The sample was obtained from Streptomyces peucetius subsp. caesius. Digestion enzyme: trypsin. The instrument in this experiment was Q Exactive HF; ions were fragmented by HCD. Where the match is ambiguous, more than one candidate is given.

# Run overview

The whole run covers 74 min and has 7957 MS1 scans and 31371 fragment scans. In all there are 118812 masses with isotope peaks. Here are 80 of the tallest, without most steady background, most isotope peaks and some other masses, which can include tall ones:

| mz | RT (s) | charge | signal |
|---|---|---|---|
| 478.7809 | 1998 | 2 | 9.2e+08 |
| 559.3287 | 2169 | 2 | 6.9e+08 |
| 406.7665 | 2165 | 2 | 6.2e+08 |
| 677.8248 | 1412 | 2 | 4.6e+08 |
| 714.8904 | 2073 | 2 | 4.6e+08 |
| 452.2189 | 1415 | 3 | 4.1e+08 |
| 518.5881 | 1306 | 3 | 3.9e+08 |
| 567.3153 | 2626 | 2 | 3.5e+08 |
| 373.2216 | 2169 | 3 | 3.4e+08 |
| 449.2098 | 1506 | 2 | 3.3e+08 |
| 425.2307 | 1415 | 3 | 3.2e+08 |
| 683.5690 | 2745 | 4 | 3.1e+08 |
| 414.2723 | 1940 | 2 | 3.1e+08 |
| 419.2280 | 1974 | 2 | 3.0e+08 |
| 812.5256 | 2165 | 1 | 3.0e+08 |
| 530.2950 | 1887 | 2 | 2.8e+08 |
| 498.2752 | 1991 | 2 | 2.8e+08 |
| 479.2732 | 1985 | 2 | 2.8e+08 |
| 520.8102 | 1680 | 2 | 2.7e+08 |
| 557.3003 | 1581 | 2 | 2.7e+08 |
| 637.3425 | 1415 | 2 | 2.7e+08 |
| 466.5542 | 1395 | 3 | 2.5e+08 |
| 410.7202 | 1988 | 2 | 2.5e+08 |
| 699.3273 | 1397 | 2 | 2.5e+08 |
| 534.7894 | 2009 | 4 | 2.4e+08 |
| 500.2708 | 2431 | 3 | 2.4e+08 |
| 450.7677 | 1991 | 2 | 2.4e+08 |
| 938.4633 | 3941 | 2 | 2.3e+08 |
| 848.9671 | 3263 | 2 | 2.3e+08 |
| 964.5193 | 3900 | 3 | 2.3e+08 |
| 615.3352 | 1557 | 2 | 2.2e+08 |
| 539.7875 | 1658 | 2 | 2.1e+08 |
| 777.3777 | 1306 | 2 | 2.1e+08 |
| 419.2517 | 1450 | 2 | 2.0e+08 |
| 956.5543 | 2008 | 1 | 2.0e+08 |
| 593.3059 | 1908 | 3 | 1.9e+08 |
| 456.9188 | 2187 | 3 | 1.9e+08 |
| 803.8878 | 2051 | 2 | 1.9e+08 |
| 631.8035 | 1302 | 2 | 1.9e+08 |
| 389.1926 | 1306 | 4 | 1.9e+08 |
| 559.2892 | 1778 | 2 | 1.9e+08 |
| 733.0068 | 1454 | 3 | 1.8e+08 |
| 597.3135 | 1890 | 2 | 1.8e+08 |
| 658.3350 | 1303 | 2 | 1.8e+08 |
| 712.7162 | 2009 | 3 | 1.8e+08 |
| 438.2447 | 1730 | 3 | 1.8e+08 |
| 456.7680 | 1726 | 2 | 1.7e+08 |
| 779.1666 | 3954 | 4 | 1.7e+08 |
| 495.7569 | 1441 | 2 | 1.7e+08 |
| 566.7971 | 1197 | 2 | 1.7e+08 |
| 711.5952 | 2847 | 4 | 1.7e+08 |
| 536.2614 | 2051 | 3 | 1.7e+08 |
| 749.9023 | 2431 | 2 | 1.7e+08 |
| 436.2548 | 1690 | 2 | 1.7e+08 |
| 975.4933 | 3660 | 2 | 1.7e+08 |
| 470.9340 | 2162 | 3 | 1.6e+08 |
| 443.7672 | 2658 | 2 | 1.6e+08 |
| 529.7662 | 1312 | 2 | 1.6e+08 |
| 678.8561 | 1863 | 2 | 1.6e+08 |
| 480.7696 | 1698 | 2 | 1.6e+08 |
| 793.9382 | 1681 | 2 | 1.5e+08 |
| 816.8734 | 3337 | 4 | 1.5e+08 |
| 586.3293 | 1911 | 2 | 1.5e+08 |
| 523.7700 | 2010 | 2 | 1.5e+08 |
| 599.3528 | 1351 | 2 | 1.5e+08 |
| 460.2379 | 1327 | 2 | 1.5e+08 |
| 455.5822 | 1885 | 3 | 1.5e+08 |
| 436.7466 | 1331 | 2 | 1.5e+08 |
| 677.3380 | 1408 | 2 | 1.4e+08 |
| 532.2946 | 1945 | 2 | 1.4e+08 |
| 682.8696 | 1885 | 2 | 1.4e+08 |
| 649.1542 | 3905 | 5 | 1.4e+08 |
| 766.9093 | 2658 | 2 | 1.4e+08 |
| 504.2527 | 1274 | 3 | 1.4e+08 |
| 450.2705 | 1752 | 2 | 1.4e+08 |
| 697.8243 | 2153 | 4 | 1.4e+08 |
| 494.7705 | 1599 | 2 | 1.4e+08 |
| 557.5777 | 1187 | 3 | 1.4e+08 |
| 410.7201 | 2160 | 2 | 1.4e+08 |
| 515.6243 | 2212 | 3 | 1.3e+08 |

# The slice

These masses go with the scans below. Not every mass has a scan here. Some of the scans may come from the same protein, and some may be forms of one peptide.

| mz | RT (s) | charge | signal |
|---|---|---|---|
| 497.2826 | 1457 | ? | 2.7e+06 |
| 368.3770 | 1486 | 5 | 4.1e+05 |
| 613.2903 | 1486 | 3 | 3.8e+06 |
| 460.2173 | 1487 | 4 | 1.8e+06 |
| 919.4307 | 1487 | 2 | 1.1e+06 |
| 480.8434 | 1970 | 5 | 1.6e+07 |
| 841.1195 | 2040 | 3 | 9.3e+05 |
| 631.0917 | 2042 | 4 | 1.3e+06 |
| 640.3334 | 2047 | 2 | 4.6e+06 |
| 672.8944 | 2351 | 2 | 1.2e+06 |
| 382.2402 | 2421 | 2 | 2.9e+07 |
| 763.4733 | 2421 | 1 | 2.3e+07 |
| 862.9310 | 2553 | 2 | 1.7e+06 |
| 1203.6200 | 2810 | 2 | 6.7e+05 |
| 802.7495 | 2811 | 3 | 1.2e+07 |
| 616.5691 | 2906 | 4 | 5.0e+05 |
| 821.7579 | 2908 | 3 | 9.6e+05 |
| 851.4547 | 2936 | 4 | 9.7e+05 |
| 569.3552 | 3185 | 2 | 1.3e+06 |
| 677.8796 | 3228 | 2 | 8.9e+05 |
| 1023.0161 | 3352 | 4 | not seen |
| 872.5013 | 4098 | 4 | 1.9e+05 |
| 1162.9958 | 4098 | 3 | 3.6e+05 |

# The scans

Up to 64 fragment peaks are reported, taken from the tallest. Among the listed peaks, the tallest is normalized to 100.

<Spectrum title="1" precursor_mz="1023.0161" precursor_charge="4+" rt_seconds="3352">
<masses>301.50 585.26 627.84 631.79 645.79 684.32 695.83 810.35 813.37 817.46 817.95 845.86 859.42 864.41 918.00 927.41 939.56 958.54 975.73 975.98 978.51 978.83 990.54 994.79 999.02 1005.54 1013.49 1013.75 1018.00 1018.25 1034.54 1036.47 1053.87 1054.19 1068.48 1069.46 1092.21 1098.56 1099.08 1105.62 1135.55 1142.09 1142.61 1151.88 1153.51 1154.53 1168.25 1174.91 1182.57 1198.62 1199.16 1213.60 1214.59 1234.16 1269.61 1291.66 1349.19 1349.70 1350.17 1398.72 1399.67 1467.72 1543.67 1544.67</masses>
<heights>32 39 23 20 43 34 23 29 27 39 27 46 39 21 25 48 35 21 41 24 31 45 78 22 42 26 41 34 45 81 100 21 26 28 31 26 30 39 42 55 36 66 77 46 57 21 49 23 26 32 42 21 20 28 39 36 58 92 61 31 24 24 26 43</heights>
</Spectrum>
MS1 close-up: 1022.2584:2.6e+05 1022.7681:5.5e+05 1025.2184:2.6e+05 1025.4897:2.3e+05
Potential peptides:
  STTGTHVENPEHVDDALSKAYAESGRIDYVINTAGVLR isolated at M+3, probability 0.90
Assigned peaks: 585.26 b6, 645.79 b12++, 684.32 b7, 810.35 b15++, 813.37 b8, 817.46 y15++, 845.86 b16++, 927.41 b9, 978.51 y27+++, 999.02 y18++, 1018.00 p-NH3++++, 1018.25 p-NH3++++ M+1, 1034.54 y19++, 1036.47 b20-H2O++, 1053.87 y29+++, 1098.56 y20++, 1105.62 y10, 1142.09 y21++, 1153.51 b11, 1213.60 y33+++, 1234.16 y23++, 1291.66 y24++, 1349.19 y25++, 1398.72 y26++

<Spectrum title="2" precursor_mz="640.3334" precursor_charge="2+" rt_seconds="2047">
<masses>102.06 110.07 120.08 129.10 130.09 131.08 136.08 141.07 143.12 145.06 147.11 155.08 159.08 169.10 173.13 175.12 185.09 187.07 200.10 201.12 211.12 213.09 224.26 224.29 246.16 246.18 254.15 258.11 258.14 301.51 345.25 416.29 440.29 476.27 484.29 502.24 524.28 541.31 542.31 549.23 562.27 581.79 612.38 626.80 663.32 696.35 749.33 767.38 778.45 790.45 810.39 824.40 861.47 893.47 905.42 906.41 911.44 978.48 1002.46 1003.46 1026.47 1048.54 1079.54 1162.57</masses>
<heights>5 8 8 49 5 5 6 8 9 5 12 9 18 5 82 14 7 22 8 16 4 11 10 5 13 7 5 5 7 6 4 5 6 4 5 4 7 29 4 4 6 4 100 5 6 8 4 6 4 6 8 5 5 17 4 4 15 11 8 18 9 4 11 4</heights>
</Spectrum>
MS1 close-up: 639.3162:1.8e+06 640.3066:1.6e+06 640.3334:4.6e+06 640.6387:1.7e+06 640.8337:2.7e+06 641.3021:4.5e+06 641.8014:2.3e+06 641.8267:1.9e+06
Potential peptides:
  SLGEDAQYAVVK, probability 0.99
Assigned peaks: 102.06 Imm-E, 129.10 y1-H2O, 130.09 y1-NH3, 136.08 Imm-Y, 147.11 y1, 173.13 a2, 201.12 b2, 246.18 y2, 258.14 b3, 345.25 y3, 416.29 y4, 778.45 y7, 893.47 y8, 1079.54 y10

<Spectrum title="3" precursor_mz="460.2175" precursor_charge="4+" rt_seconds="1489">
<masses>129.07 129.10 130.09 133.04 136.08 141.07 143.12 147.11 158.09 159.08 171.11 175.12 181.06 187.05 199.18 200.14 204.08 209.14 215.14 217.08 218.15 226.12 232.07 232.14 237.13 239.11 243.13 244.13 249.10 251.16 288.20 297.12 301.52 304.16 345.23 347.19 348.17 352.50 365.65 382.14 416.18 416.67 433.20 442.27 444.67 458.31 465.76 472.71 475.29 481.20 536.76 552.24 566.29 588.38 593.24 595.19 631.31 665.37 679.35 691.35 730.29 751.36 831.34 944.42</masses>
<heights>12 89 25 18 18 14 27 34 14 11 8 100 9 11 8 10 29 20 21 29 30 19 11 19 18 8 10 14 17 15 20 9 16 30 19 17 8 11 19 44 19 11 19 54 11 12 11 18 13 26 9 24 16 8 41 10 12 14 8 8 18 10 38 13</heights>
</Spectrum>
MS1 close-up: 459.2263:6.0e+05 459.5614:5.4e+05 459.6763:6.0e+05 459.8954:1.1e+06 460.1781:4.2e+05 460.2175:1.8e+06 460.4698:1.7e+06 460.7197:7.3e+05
Potential peptides:
  DEHVAVDKITHC(cam)EER, probability 0.99
Assigned peaks: 133.04 Imm-C(cam), 158.09 y1-NH3, 175.12 y1, 217.08 a2, 297.12 y4++, 304.16 y2, 365.65 y5++, 382.14 b3, 416.18 y6++, 433.20 y3, 472.71 y7++, 481.20 b4, 536.76 y8++, 552.24 b5, 593.24 y4, 730.29 y5, 831.34 y6, 944.42 y7

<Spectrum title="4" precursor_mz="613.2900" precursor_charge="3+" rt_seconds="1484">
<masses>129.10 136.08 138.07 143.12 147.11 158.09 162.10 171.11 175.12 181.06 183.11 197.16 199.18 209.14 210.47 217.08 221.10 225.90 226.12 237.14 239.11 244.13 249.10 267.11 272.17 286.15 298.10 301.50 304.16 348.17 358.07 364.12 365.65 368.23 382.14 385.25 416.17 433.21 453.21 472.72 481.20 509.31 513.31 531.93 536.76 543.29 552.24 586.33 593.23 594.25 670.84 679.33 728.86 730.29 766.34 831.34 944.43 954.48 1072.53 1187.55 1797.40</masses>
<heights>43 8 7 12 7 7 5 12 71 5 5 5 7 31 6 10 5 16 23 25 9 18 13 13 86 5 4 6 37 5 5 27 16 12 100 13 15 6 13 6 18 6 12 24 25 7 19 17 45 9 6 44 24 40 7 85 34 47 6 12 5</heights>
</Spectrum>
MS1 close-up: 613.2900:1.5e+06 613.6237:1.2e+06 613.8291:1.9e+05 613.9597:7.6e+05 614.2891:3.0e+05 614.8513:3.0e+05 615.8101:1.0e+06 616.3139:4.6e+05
Same neutral mass as scan 3, in a different charge state and at about the same time. Recurring here: that scan's y4, y5, y5++, y6, y6++, y7, y7++ and y8++.
Potential peptides:
  DEHVAVDKITHC(cam)EER, probability 0.99
Assigned peaks: 143.12 int(VA-CO), 158.09 y1-NH3, 171.11 int(VA), 175.12 y1, 209.14 int(HV-CO), 217.08 a2, 221.10 int(TH-H2O), 237.14 int(HV), 239.11 int(TH), 244.13 int(DK), 249.10 int(EH-H2O), 267.11 int(EH), 286.15 y2-H2O, 298.10 int(HC(cam)), 304.16 y2, 364.12 b3-H2O, 365.65 y5++, 382.14 b3, 416.17 y6++, 433.21 y3, 453.21 a4, 472.72 y7++, 481.20 b4, 531.93 y13+++, 536.76 y8++, 552.24 b5, 593.23 y4, 679.33 y11++, 728.86 y12++, 730.29 y5, 766.34 b7, 831.34 y6, 944.43 y7, 1072.53 y8, 1187.55 y9

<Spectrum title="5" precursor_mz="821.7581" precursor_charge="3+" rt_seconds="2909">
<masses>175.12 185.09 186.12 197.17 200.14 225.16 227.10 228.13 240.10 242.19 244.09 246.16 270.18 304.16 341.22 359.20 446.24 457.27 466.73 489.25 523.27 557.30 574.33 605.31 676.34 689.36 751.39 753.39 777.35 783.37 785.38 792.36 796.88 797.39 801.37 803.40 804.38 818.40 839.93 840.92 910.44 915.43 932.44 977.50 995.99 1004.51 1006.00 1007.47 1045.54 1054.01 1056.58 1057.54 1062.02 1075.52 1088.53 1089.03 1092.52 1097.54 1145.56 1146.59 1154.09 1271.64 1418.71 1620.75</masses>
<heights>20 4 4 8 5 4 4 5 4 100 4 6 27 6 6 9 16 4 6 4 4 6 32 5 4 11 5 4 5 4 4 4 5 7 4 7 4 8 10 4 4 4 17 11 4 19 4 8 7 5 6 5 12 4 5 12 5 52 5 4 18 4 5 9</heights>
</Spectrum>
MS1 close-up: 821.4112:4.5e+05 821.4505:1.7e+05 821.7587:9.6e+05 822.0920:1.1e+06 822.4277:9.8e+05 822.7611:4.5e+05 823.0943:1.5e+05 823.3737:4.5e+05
Potential peptides:
  (cam)-VLADTLDRATGTFLNEDKSPSR, probability 0.85
Assigned peaks: 175.12 y1, 185.09 int(SP), 200.14 int(LN-CO), 228.13 int(LN), 242.19 a2, 244.09 int(NE), 270.18 b2, 341.22 b3, 359.20 y3, 446.24 y4, 466.73 y8++, 523.27 y9++, 557.30 b5, 574.33 y5, 689.36 y6, 801.37 y7-NH3, 818.40 y7, 839.93 y15++, 915.43 y8-NH3, 932.44 y8, 995.99 y18-NH3++, 1004.51 y18++, 1045.54 y9, 1062.02 y19++, 1088.53 y20-H2O++, 1089.03 y20-NH3++, 1097.54 y20++, 1145.56 y21-NH3++, 1154.09 y21++, 1418.71 b13

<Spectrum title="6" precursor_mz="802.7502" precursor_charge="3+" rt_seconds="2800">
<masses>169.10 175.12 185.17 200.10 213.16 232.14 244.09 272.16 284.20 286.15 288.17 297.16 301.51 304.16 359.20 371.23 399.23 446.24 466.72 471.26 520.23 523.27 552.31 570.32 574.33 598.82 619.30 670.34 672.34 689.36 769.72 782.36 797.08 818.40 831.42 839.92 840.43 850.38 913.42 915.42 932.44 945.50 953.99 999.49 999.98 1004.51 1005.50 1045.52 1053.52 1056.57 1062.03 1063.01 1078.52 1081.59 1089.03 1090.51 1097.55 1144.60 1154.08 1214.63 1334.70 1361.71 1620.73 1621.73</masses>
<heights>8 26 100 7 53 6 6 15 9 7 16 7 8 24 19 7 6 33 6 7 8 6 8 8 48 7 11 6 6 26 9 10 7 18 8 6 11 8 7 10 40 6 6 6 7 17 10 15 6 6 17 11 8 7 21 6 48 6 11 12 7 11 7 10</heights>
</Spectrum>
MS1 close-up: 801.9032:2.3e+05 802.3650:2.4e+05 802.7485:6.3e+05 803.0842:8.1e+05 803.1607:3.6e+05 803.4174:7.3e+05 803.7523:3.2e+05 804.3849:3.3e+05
Against scan 5, this peptide measures about 57.02 Da lighter. Shared peaks include that scan's y8++, y9, y9++, y15++, y18++, y19++, y20++ and y21++. Shifted by that mass: that scan's b2 to 213.16, b3 to 284.20, b13 to 1361.71.
Potential peptides:
  VLADTLDRATGTFLNEDKSPSR, probability 0.99
Assigned peaks: 175.12 y1, 185.17 a2, 213.16 b2, 244.09 int(NE), 284.20 b3, 359.20 y3, 371.23 a4, 399.23 b4, 446.24 y4, 466.72 y8++, 523.27 y9++, 574.33 y5, 598.82 b12-H2O++, 672.34 y6-NH3, 689.36 y6, 769.72 y21+++, 797.08 p-NH3+++, 818.40 y7, 831.42 y15-NH3++, 839.92 y15++, 840.43 y15++ M+1, 915.42 y8-NH3, 932.44 y8, 953.99 y17++, 1004.51 y18++, 1045.52 y9, 1053.52 y19-NH3++, 1056.57 b10, 1062.03 y19++, 1089.03 y20-NH3++, 1097.55 y20++, 1154.08 y21++, 1214.63 b12, 1361.71 b13

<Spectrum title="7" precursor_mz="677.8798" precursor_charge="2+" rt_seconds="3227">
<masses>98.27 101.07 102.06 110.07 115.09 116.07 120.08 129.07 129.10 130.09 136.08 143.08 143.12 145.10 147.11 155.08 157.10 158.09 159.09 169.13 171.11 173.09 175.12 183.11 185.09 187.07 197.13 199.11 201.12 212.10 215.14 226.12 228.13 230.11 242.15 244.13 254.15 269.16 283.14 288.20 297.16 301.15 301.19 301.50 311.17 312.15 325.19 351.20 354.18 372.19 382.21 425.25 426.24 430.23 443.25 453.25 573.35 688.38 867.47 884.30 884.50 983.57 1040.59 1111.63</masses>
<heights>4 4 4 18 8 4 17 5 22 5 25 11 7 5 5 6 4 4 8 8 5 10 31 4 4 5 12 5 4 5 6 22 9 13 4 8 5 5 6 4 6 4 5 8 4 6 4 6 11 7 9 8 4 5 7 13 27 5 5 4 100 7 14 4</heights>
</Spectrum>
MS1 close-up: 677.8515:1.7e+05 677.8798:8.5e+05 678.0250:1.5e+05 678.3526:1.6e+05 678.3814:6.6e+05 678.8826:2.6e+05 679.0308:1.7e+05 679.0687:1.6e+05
Potential peptides:
  AATAGVPVDIWVR, probability 0.99
Assigned peaks: 101.07 int(AG-CO), 115.09 a2, 129.07 int(AG), 129.10 int(GV-CO), 143.08 b2, 145.10 int(AT-CO), 155.08 int(AT-H2O), 157.10 int(GV), 158.09 y1-NH3, 159.09 Imm-W, 169.13 int(VP-CO), 173.09 int(AT), 175.12 y1, 197.13 int(VP), 212.10 int(TAG-H2O), 226.12 b3-H2O, 228.13 int(AGV), 230.11 int(TAG), 244.13 b3, 254.15 int(GVP), 297.16 b4-H2O, 301.15 int(ATAG), 312.15 int(PVD), 325.19 int(AGVP), 354.18 b5-H2O, 372.19 b5, 453.25 b6-H2O, 573.35 y4, 688.38 y5, 867.47 y7-NH3, 884.50 y7, 983.57 y8, 1040.59 y9, 1111.63 y10

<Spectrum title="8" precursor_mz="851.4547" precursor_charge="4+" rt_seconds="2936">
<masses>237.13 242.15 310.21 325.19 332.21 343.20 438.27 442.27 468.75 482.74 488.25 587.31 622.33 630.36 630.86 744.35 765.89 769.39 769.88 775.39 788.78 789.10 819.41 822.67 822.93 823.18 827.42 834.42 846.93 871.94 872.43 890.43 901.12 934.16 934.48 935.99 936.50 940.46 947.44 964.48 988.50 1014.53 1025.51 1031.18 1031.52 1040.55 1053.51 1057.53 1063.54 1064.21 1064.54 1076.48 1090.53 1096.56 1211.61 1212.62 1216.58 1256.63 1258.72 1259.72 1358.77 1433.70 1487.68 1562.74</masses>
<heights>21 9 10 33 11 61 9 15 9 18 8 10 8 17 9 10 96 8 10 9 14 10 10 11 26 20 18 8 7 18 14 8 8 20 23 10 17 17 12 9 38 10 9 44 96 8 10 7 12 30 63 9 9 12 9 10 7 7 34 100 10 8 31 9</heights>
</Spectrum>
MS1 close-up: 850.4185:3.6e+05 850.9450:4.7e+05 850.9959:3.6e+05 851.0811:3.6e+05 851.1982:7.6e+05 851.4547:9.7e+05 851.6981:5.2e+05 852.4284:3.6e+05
Potential peptides:
  LPVQYVIRPQTPEHPDYRGYAGQIAAGTFR isolated at M+2, probability 0.90
Assigned peaks: 310.21 b3, 325.19 int(PVQ), 438.27 b4, 488.25 int(PVQY), 622.33 y6, 765.89 y14++, 822.67 y29++++, 822.93 y29++++ M+1, 823.18 y29++++ M+2, 871.94 y16++, 901.12 y24+++, 935.99 b16++, 936.50 b16++ M+1, 940.46 y17++, 988.50 y26+++, 1031.18 y27+++, 1031.52 y27+++ M+1, 1053.51 y19++, 1064.21 y28+++, 1064.54 y28+++ M+1, 1096.56 y29+++, 1211.61 y12, 1212.62 y12 M+1, 1216.58 y22++

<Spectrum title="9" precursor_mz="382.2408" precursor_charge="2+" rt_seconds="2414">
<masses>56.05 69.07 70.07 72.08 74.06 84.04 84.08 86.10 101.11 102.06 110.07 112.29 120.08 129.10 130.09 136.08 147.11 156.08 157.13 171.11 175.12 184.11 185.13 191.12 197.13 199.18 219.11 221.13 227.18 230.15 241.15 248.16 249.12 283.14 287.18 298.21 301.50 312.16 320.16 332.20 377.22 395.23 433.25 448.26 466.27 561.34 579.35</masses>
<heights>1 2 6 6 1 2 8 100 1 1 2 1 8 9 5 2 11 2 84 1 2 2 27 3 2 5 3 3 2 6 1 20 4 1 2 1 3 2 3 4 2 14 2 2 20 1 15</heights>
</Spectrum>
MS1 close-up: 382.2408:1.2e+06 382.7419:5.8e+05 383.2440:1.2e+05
Potential peptides:
  ALIAFTK, probability 0.99
Assigned peaks: 74.06 Imm-T, 84.08 Imm-K-NH3, 86.10 Imm-L/I, 101.11 Imm-K, 120.08 Imm-F, 129.10 y1-H2O, 130.09 y1-NH3, 147.11 y1, 157.13 a2, 185.13 b2, 191.12 int(AF-CO), 199.18 int(LI-CO), 219.11 int(AF), 221.13 int(FT-CO), 227.18 int(LI), 230.15 y2-H2O, 248.16 y2, 249.12 int(FT), 298.21 b3, 320.16 int(AFT), 332.20 int(IAF), 377.22 y3-H2O, 395.23 y3, 433.25 int(IAFT), 448.26 y4-H2O, 466.27 y4, 561.34 y5-H2O, 579.35 y5

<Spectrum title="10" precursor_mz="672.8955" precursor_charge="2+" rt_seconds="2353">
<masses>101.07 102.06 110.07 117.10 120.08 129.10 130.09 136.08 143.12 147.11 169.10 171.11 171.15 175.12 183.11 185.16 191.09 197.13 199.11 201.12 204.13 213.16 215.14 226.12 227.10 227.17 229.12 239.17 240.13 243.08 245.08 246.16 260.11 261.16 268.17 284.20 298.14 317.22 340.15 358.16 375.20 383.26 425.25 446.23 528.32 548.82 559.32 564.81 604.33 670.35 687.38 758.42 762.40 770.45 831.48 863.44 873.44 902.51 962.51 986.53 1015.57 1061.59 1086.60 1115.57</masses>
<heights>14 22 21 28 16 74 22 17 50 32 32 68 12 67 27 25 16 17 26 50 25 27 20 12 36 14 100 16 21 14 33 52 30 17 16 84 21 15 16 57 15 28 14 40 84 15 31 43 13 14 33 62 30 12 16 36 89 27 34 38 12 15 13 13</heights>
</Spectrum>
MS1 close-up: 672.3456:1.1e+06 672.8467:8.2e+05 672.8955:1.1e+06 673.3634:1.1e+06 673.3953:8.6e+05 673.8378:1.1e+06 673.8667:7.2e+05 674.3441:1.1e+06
Potential peptides:
  AVIVVTGTGTEIGK, probability 0.99
Protein: ATP-dependent dethiobiotin synthetase BioD (bioD, A0ABY6I3I5)
Assigned peaks: 102.06 Imm-E, 129.10 y1-H2O, 130.09 y1-NH3, 143.12 a2, 147.11 y1, 171.11 b2, 204.13 y2, 284.20 b3, 317.22 y3, 383.26 b4, 604.33 y6, 762.40 y8, 863.44 y9, 962.51 y10, 1061.59 y11

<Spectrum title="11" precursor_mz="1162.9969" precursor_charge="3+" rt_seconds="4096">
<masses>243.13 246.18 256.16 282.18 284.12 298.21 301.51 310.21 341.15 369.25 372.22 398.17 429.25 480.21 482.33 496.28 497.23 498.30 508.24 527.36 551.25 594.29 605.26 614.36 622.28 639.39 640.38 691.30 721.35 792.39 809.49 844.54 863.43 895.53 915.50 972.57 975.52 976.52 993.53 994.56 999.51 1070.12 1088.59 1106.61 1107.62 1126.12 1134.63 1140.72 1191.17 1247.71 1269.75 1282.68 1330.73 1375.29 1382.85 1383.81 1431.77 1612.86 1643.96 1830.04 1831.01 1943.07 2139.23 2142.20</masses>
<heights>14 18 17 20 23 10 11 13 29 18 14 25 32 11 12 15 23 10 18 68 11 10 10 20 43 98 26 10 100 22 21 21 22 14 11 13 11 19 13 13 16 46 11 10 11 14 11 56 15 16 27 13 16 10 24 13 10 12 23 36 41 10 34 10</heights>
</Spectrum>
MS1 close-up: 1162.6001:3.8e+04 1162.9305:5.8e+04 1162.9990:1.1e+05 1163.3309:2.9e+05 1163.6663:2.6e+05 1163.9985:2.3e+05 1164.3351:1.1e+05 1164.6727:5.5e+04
Potential peptides:
  QIGPENVAAIIIEPVLGEGGFIEPAKGFLPAIVK, probability 0.90
Assigned peaks: 243.13 int(IE), 246.18 y2, 256.16 int(AAI), 282.18 int(LPA), 284.12 int(GPE), 298.21 int(AII), 310.21 int(PVL), 341.15 int(PEN), 369.25 int(AAII), 398.17 int(GPEN), 429.25 int(FLPA), 496.28 int(PVLGE), 508.24 b5-NH3, 527.36 y5, 614.36 int(PAKGFL), 622.28 b6-NH3, 721.35 b7-NH3, 792.39 b8-NH3, 844.54 y8, 863.43 b9-NH3, 915.50 y18++, 975.52 b10-H2O, 976.52 b10-NH3, 993.53 b10, 1070.12 y21++, 1088.59 b11-H2O, 1106.61 b11, 1107.62 b11 M+1, 1126.12 y22-NH3++, 1134.63 y22++, 1140.72 y11, 1191.17 y23++, 1247.71 y24++, 1269.75 y12, 1330.73 b13-H2O, 1375.29 y27++, 1382.85 y13, 1612.86 b32-NH3++, 1643.96 y16, 1830.04 y18, 1943.07 y19, 2139.23 y21

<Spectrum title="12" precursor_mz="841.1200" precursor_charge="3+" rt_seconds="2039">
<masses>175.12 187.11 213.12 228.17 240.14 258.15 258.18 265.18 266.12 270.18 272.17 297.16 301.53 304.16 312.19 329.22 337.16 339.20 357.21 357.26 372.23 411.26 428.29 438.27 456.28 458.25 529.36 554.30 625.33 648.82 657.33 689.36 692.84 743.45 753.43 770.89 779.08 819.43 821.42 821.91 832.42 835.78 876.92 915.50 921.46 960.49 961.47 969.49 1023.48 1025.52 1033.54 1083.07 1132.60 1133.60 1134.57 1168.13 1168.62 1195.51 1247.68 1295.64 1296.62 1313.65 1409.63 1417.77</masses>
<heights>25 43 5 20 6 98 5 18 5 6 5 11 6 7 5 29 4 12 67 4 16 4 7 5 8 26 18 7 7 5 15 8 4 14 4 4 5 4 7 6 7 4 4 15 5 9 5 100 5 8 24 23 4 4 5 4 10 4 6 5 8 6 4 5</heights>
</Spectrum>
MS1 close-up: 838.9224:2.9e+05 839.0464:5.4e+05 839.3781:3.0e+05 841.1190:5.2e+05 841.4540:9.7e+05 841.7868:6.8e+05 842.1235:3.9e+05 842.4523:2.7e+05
Potential peptides:
  SVAVVKPAQTGVAPGEDGDVDVVRR, probability 0.99
Protein: ATP-dependent dethiobiotin synthetase BioD (bioD, A0ABY6I3I5)
Assigned peaks: 175.12 y1, 187.11 b2, 228.17 int(VK), 240.14 b3-H2O, 258.15 b3, 265.18 y4++, 270.18 int(VAV), 297.16 int(PAQ), 329.22 a4, 339.20 b4-H2O, 357.21 b4, 372.23 y6++, 428.29 a5, 438.27 b5-H2O, 456.28 b5, 458.25 y8++, 529.36 y4, 554.30 int(PAQTGV), 648.82 y12-NH3++, 657.33 y12++, 692.84 y13++, 743.45 y6, 770.89 y15++, 821.42 y16++, 876.92 y17-NH3++, 915.50 y8, 960.49 y19-H2O++, 969.49 y19++, 1033.54 y20++, 1083.07 y21++, 1132.60 y22++, 1168.13 y23++, 1168.62 y23++ M+1, 1295.64 y12-H2O, 1296.62 y12-NH3, 1313.65 y12

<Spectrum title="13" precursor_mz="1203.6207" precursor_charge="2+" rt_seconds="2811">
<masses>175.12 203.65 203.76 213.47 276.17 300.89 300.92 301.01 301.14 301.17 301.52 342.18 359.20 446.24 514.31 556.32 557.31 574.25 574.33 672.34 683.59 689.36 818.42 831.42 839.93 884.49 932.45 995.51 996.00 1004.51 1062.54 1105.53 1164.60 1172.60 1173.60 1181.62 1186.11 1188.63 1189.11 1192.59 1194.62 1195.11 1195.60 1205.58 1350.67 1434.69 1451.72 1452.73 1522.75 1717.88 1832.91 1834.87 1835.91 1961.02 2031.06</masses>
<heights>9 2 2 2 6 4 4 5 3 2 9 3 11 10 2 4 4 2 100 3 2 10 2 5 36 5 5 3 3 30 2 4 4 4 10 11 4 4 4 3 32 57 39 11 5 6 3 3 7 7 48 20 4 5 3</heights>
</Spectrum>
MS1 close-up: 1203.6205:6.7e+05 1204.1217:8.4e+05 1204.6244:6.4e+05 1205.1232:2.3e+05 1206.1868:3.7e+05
The same neutral mass as scan 6, at another charge and at about the same time. Shared peaks include that scan's y3, y4, y5, y6, y7, y8, y15++ and y18++.
Potential peptides:
  VLADTLDRATGTFLNEDKSPSR, probability 0.99
Assigned peaks: 175.12 y1, 342.18 y3-NH3, 359.20 y3, 446.24 y4, 556.32 y5-H2O, 557.31 y5-NH3, 574.33 y5, 672.34 y6-NH3, 689.36 y6, 818.42 y7, 831.42 y15-NH3++, 839.93 y15++, 884.49 b8, 932.45 y8, 995.51 y18-H2O++, 996.00 y18-NH3++, 1004.51 y18++, 1192.59 y10, 1194.62 p-H2O++, 1195.11 p-NH3++, 1350.67 y12, 1434.69 y13-NH3, 1451.72 y13, 1452.73 y13 M+1, 1522.75 y14, 1717.88 b16, 1832.91 b17, 1961.02 b18

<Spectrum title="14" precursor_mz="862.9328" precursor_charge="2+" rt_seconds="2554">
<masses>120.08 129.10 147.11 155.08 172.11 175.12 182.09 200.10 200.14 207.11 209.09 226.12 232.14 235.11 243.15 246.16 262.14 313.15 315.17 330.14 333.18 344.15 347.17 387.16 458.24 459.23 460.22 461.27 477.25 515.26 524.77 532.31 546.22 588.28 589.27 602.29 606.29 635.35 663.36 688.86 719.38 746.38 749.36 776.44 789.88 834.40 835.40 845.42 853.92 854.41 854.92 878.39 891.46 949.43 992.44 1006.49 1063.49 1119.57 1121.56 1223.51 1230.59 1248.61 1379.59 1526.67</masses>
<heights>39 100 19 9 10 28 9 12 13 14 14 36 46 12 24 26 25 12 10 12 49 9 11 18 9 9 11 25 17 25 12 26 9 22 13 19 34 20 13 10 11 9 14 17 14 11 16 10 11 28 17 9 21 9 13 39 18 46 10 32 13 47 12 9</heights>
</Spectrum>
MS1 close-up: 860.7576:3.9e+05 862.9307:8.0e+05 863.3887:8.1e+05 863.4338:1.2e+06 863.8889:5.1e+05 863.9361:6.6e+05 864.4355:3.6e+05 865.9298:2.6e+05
Potential peptides:
  FSNKEIDDLMAKADK, probability 0.99
Assigned peaks: 120.08 Imm-F, 129.10 y1-H2O, 147.11 y1, 200.14 int(AK), 207.11 a2, 235.11 b2, 243.15 int(NK), 262.14 y2, 315.17 y3-H2O, 333.18 y3, 344.15 int(IDD), 460.22 b4-NH3, 461.27 y4, 477.25 b4, 532.31 y5, 588.28 b5-H2O, 589.27 b5-NH3, 606.29 b5, 663.36 y6, 688.86 y12++, 719.38 b6, 776.44 y7, 789.88 b14++, 834.40 b7, 853.92 p-H2O++, 854.41 p-NH3++, 891.46 y8, 949.43 b8, 1006.49 y9, 1119.57 y10, 1230.59 y11-H2O, 1248.61 y11

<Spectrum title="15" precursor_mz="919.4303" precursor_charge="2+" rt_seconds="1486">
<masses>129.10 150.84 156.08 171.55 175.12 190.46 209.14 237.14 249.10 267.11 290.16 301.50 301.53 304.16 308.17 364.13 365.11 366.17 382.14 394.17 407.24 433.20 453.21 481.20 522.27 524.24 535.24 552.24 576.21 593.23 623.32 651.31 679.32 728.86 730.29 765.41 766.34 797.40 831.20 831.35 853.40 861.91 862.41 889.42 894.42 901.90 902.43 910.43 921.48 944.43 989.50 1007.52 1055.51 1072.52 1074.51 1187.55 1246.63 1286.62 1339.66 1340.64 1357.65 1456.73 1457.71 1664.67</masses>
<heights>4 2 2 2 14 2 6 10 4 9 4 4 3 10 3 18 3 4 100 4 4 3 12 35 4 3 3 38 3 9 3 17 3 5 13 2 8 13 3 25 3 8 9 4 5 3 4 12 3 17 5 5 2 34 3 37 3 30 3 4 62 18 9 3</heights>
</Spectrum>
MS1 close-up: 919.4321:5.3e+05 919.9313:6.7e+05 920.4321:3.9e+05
The same neutral mass as scan 4, at another charge and at about the same time. Shared peaks include that scan's y4, y5, y6, y7, y8, y9, y11++ and y12++.
Potential peptides:
  DEHVAVDKITHC(cam)EER, probability 0.99
Assigned peaks: 175.12 y1, 209.14 int(HV-CO), 237.14 int(HV), 249.10 int(EH-H2O), 267.11 int(EH), 304.16 y2, 308.17 int(HVA), 364.13 b3-H2O, 382.14 b3, 433.20 y3, 453.21 a4, 481.20 b4, 552.24 b5, 576.21 y4-NH3, 593.23 y4, 623.32 b11++, 651.31 b6, 679.32 y11++, 728.86 y12++, 730.29 y5, 766.34 b7, 797.40 y13++, 831.35 y6, 853.40 y14-NH3++, 861.91 y14++, 862.41 y14++ M+1, 894.42 b8, 910.43 p-H2O++, 944.43 y7, 989.50 b9-H2O, 1007.52 b9, 1055.51 y8-NH3, 1072.52 y8, 1187.55 y9, 1286.62 y10, 1339.66 y11-H2O, 1340.64 y11-NH3, 1357.65 y11, 1456.73 y12

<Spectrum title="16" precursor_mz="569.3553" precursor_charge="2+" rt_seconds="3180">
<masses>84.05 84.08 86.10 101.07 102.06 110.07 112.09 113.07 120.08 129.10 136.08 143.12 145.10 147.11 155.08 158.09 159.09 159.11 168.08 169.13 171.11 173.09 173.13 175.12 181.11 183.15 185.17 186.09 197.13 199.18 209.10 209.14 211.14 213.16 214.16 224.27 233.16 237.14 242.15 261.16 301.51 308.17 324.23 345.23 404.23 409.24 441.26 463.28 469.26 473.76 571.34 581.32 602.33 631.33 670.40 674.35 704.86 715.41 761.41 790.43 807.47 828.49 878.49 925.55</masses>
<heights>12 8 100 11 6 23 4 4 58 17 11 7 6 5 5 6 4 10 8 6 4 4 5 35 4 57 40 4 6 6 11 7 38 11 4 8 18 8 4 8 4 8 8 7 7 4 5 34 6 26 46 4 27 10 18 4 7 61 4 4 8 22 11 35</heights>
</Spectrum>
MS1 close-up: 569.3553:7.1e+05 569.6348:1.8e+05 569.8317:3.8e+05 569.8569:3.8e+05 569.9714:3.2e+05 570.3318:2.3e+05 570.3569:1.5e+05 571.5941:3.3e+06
Potential peptides:
  IVPLLQEVAR, probability 0.99
Assigned peaks: 84.05 Imm-E-H2O, 86.10 Imm-L/I, 101.07 Imm-Q, 102.06 Imm-E, 112.09 Imm-R-NH3, 158.09 y1-NH3, 175.12 y1, 185.17 a2, 213.16 b2, 324.23 int(PLL), 345.23 y3, 463.28 y8++, 602.33 y5, 715.41 y6, 828.49 y7, 925.55 y8

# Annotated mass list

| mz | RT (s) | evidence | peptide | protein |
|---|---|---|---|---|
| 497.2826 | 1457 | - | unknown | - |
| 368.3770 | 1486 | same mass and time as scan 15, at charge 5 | DEHVAVDKITHC(cam)EER | - |
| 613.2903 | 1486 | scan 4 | DEHVAVDKITHC(cam)EER | - |
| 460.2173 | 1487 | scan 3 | DEHVAVDKITHC(cam)EER | - |
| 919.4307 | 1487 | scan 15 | DEHVAVDKITHC(cam)EER | - |
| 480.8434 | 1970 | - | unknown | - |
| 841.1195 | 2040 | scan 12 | SVAVVKPAQTGVAPGEDGDVDVVRR | bioD |
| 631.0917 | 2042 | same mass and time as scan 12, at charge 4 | SVAVVKPAQTGVAPGEDGDVDVVRR | bioD |
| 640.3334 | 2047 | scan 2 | SLGEDAQYAVVK | - |
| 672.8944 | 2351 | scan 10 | AVIVVTGTGTEIGK | bioD |
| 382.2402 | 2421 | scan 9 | ALIAFTK | - |
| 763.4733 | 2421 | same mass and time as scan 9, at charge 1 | ALIAFTK | - |
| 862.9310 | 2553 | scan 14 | FSNKEIDDLMAKADK | - |
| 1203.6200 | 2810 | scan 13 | VLADTLDRATGTFLNEDKSPSR | - |
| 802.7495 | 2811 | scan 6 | VLADTLDRATGTFLNEDKSPSR | - |
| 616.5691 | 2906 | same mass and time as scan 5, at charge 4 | (cam)-VLADTLDRATGTFLNEDKSPSR | - |
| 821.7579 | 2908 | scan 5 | (cam)-VLADTLDRATGTFLNEDKSPSR | - |
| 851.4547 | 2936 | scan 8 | LPVQYVIRPQTPEHPDYRGYAGQIAAGTFR isolated at M+2 | - |
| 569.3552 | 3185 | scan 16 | IVPLLQEVAR | - |
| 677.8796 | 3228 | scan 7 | AATAGVPVDIWVR | - |
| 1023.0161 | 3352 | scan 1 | STTGTHVENPEHVDDALSKAYAESGRIDYVINTAGVLR isolated at M+3 | - |
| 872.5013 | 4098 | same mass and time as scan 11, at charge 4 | QIGPENVAAIIIEPVLGEGGFIEPAKGFLPAIVK | - |
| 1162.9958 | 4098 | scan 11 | QIGPENVAAIIIEPVLGEGGFIEPAKGFLPAIVK | - |

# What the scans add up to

- Scans 10 and 12: 2 peptides of ATP-dependent dethiobiotin synthetase BioD (bioD, A0ABY6I3I5). These scans cover residues 2-15 and 32-56 of its 237 residues.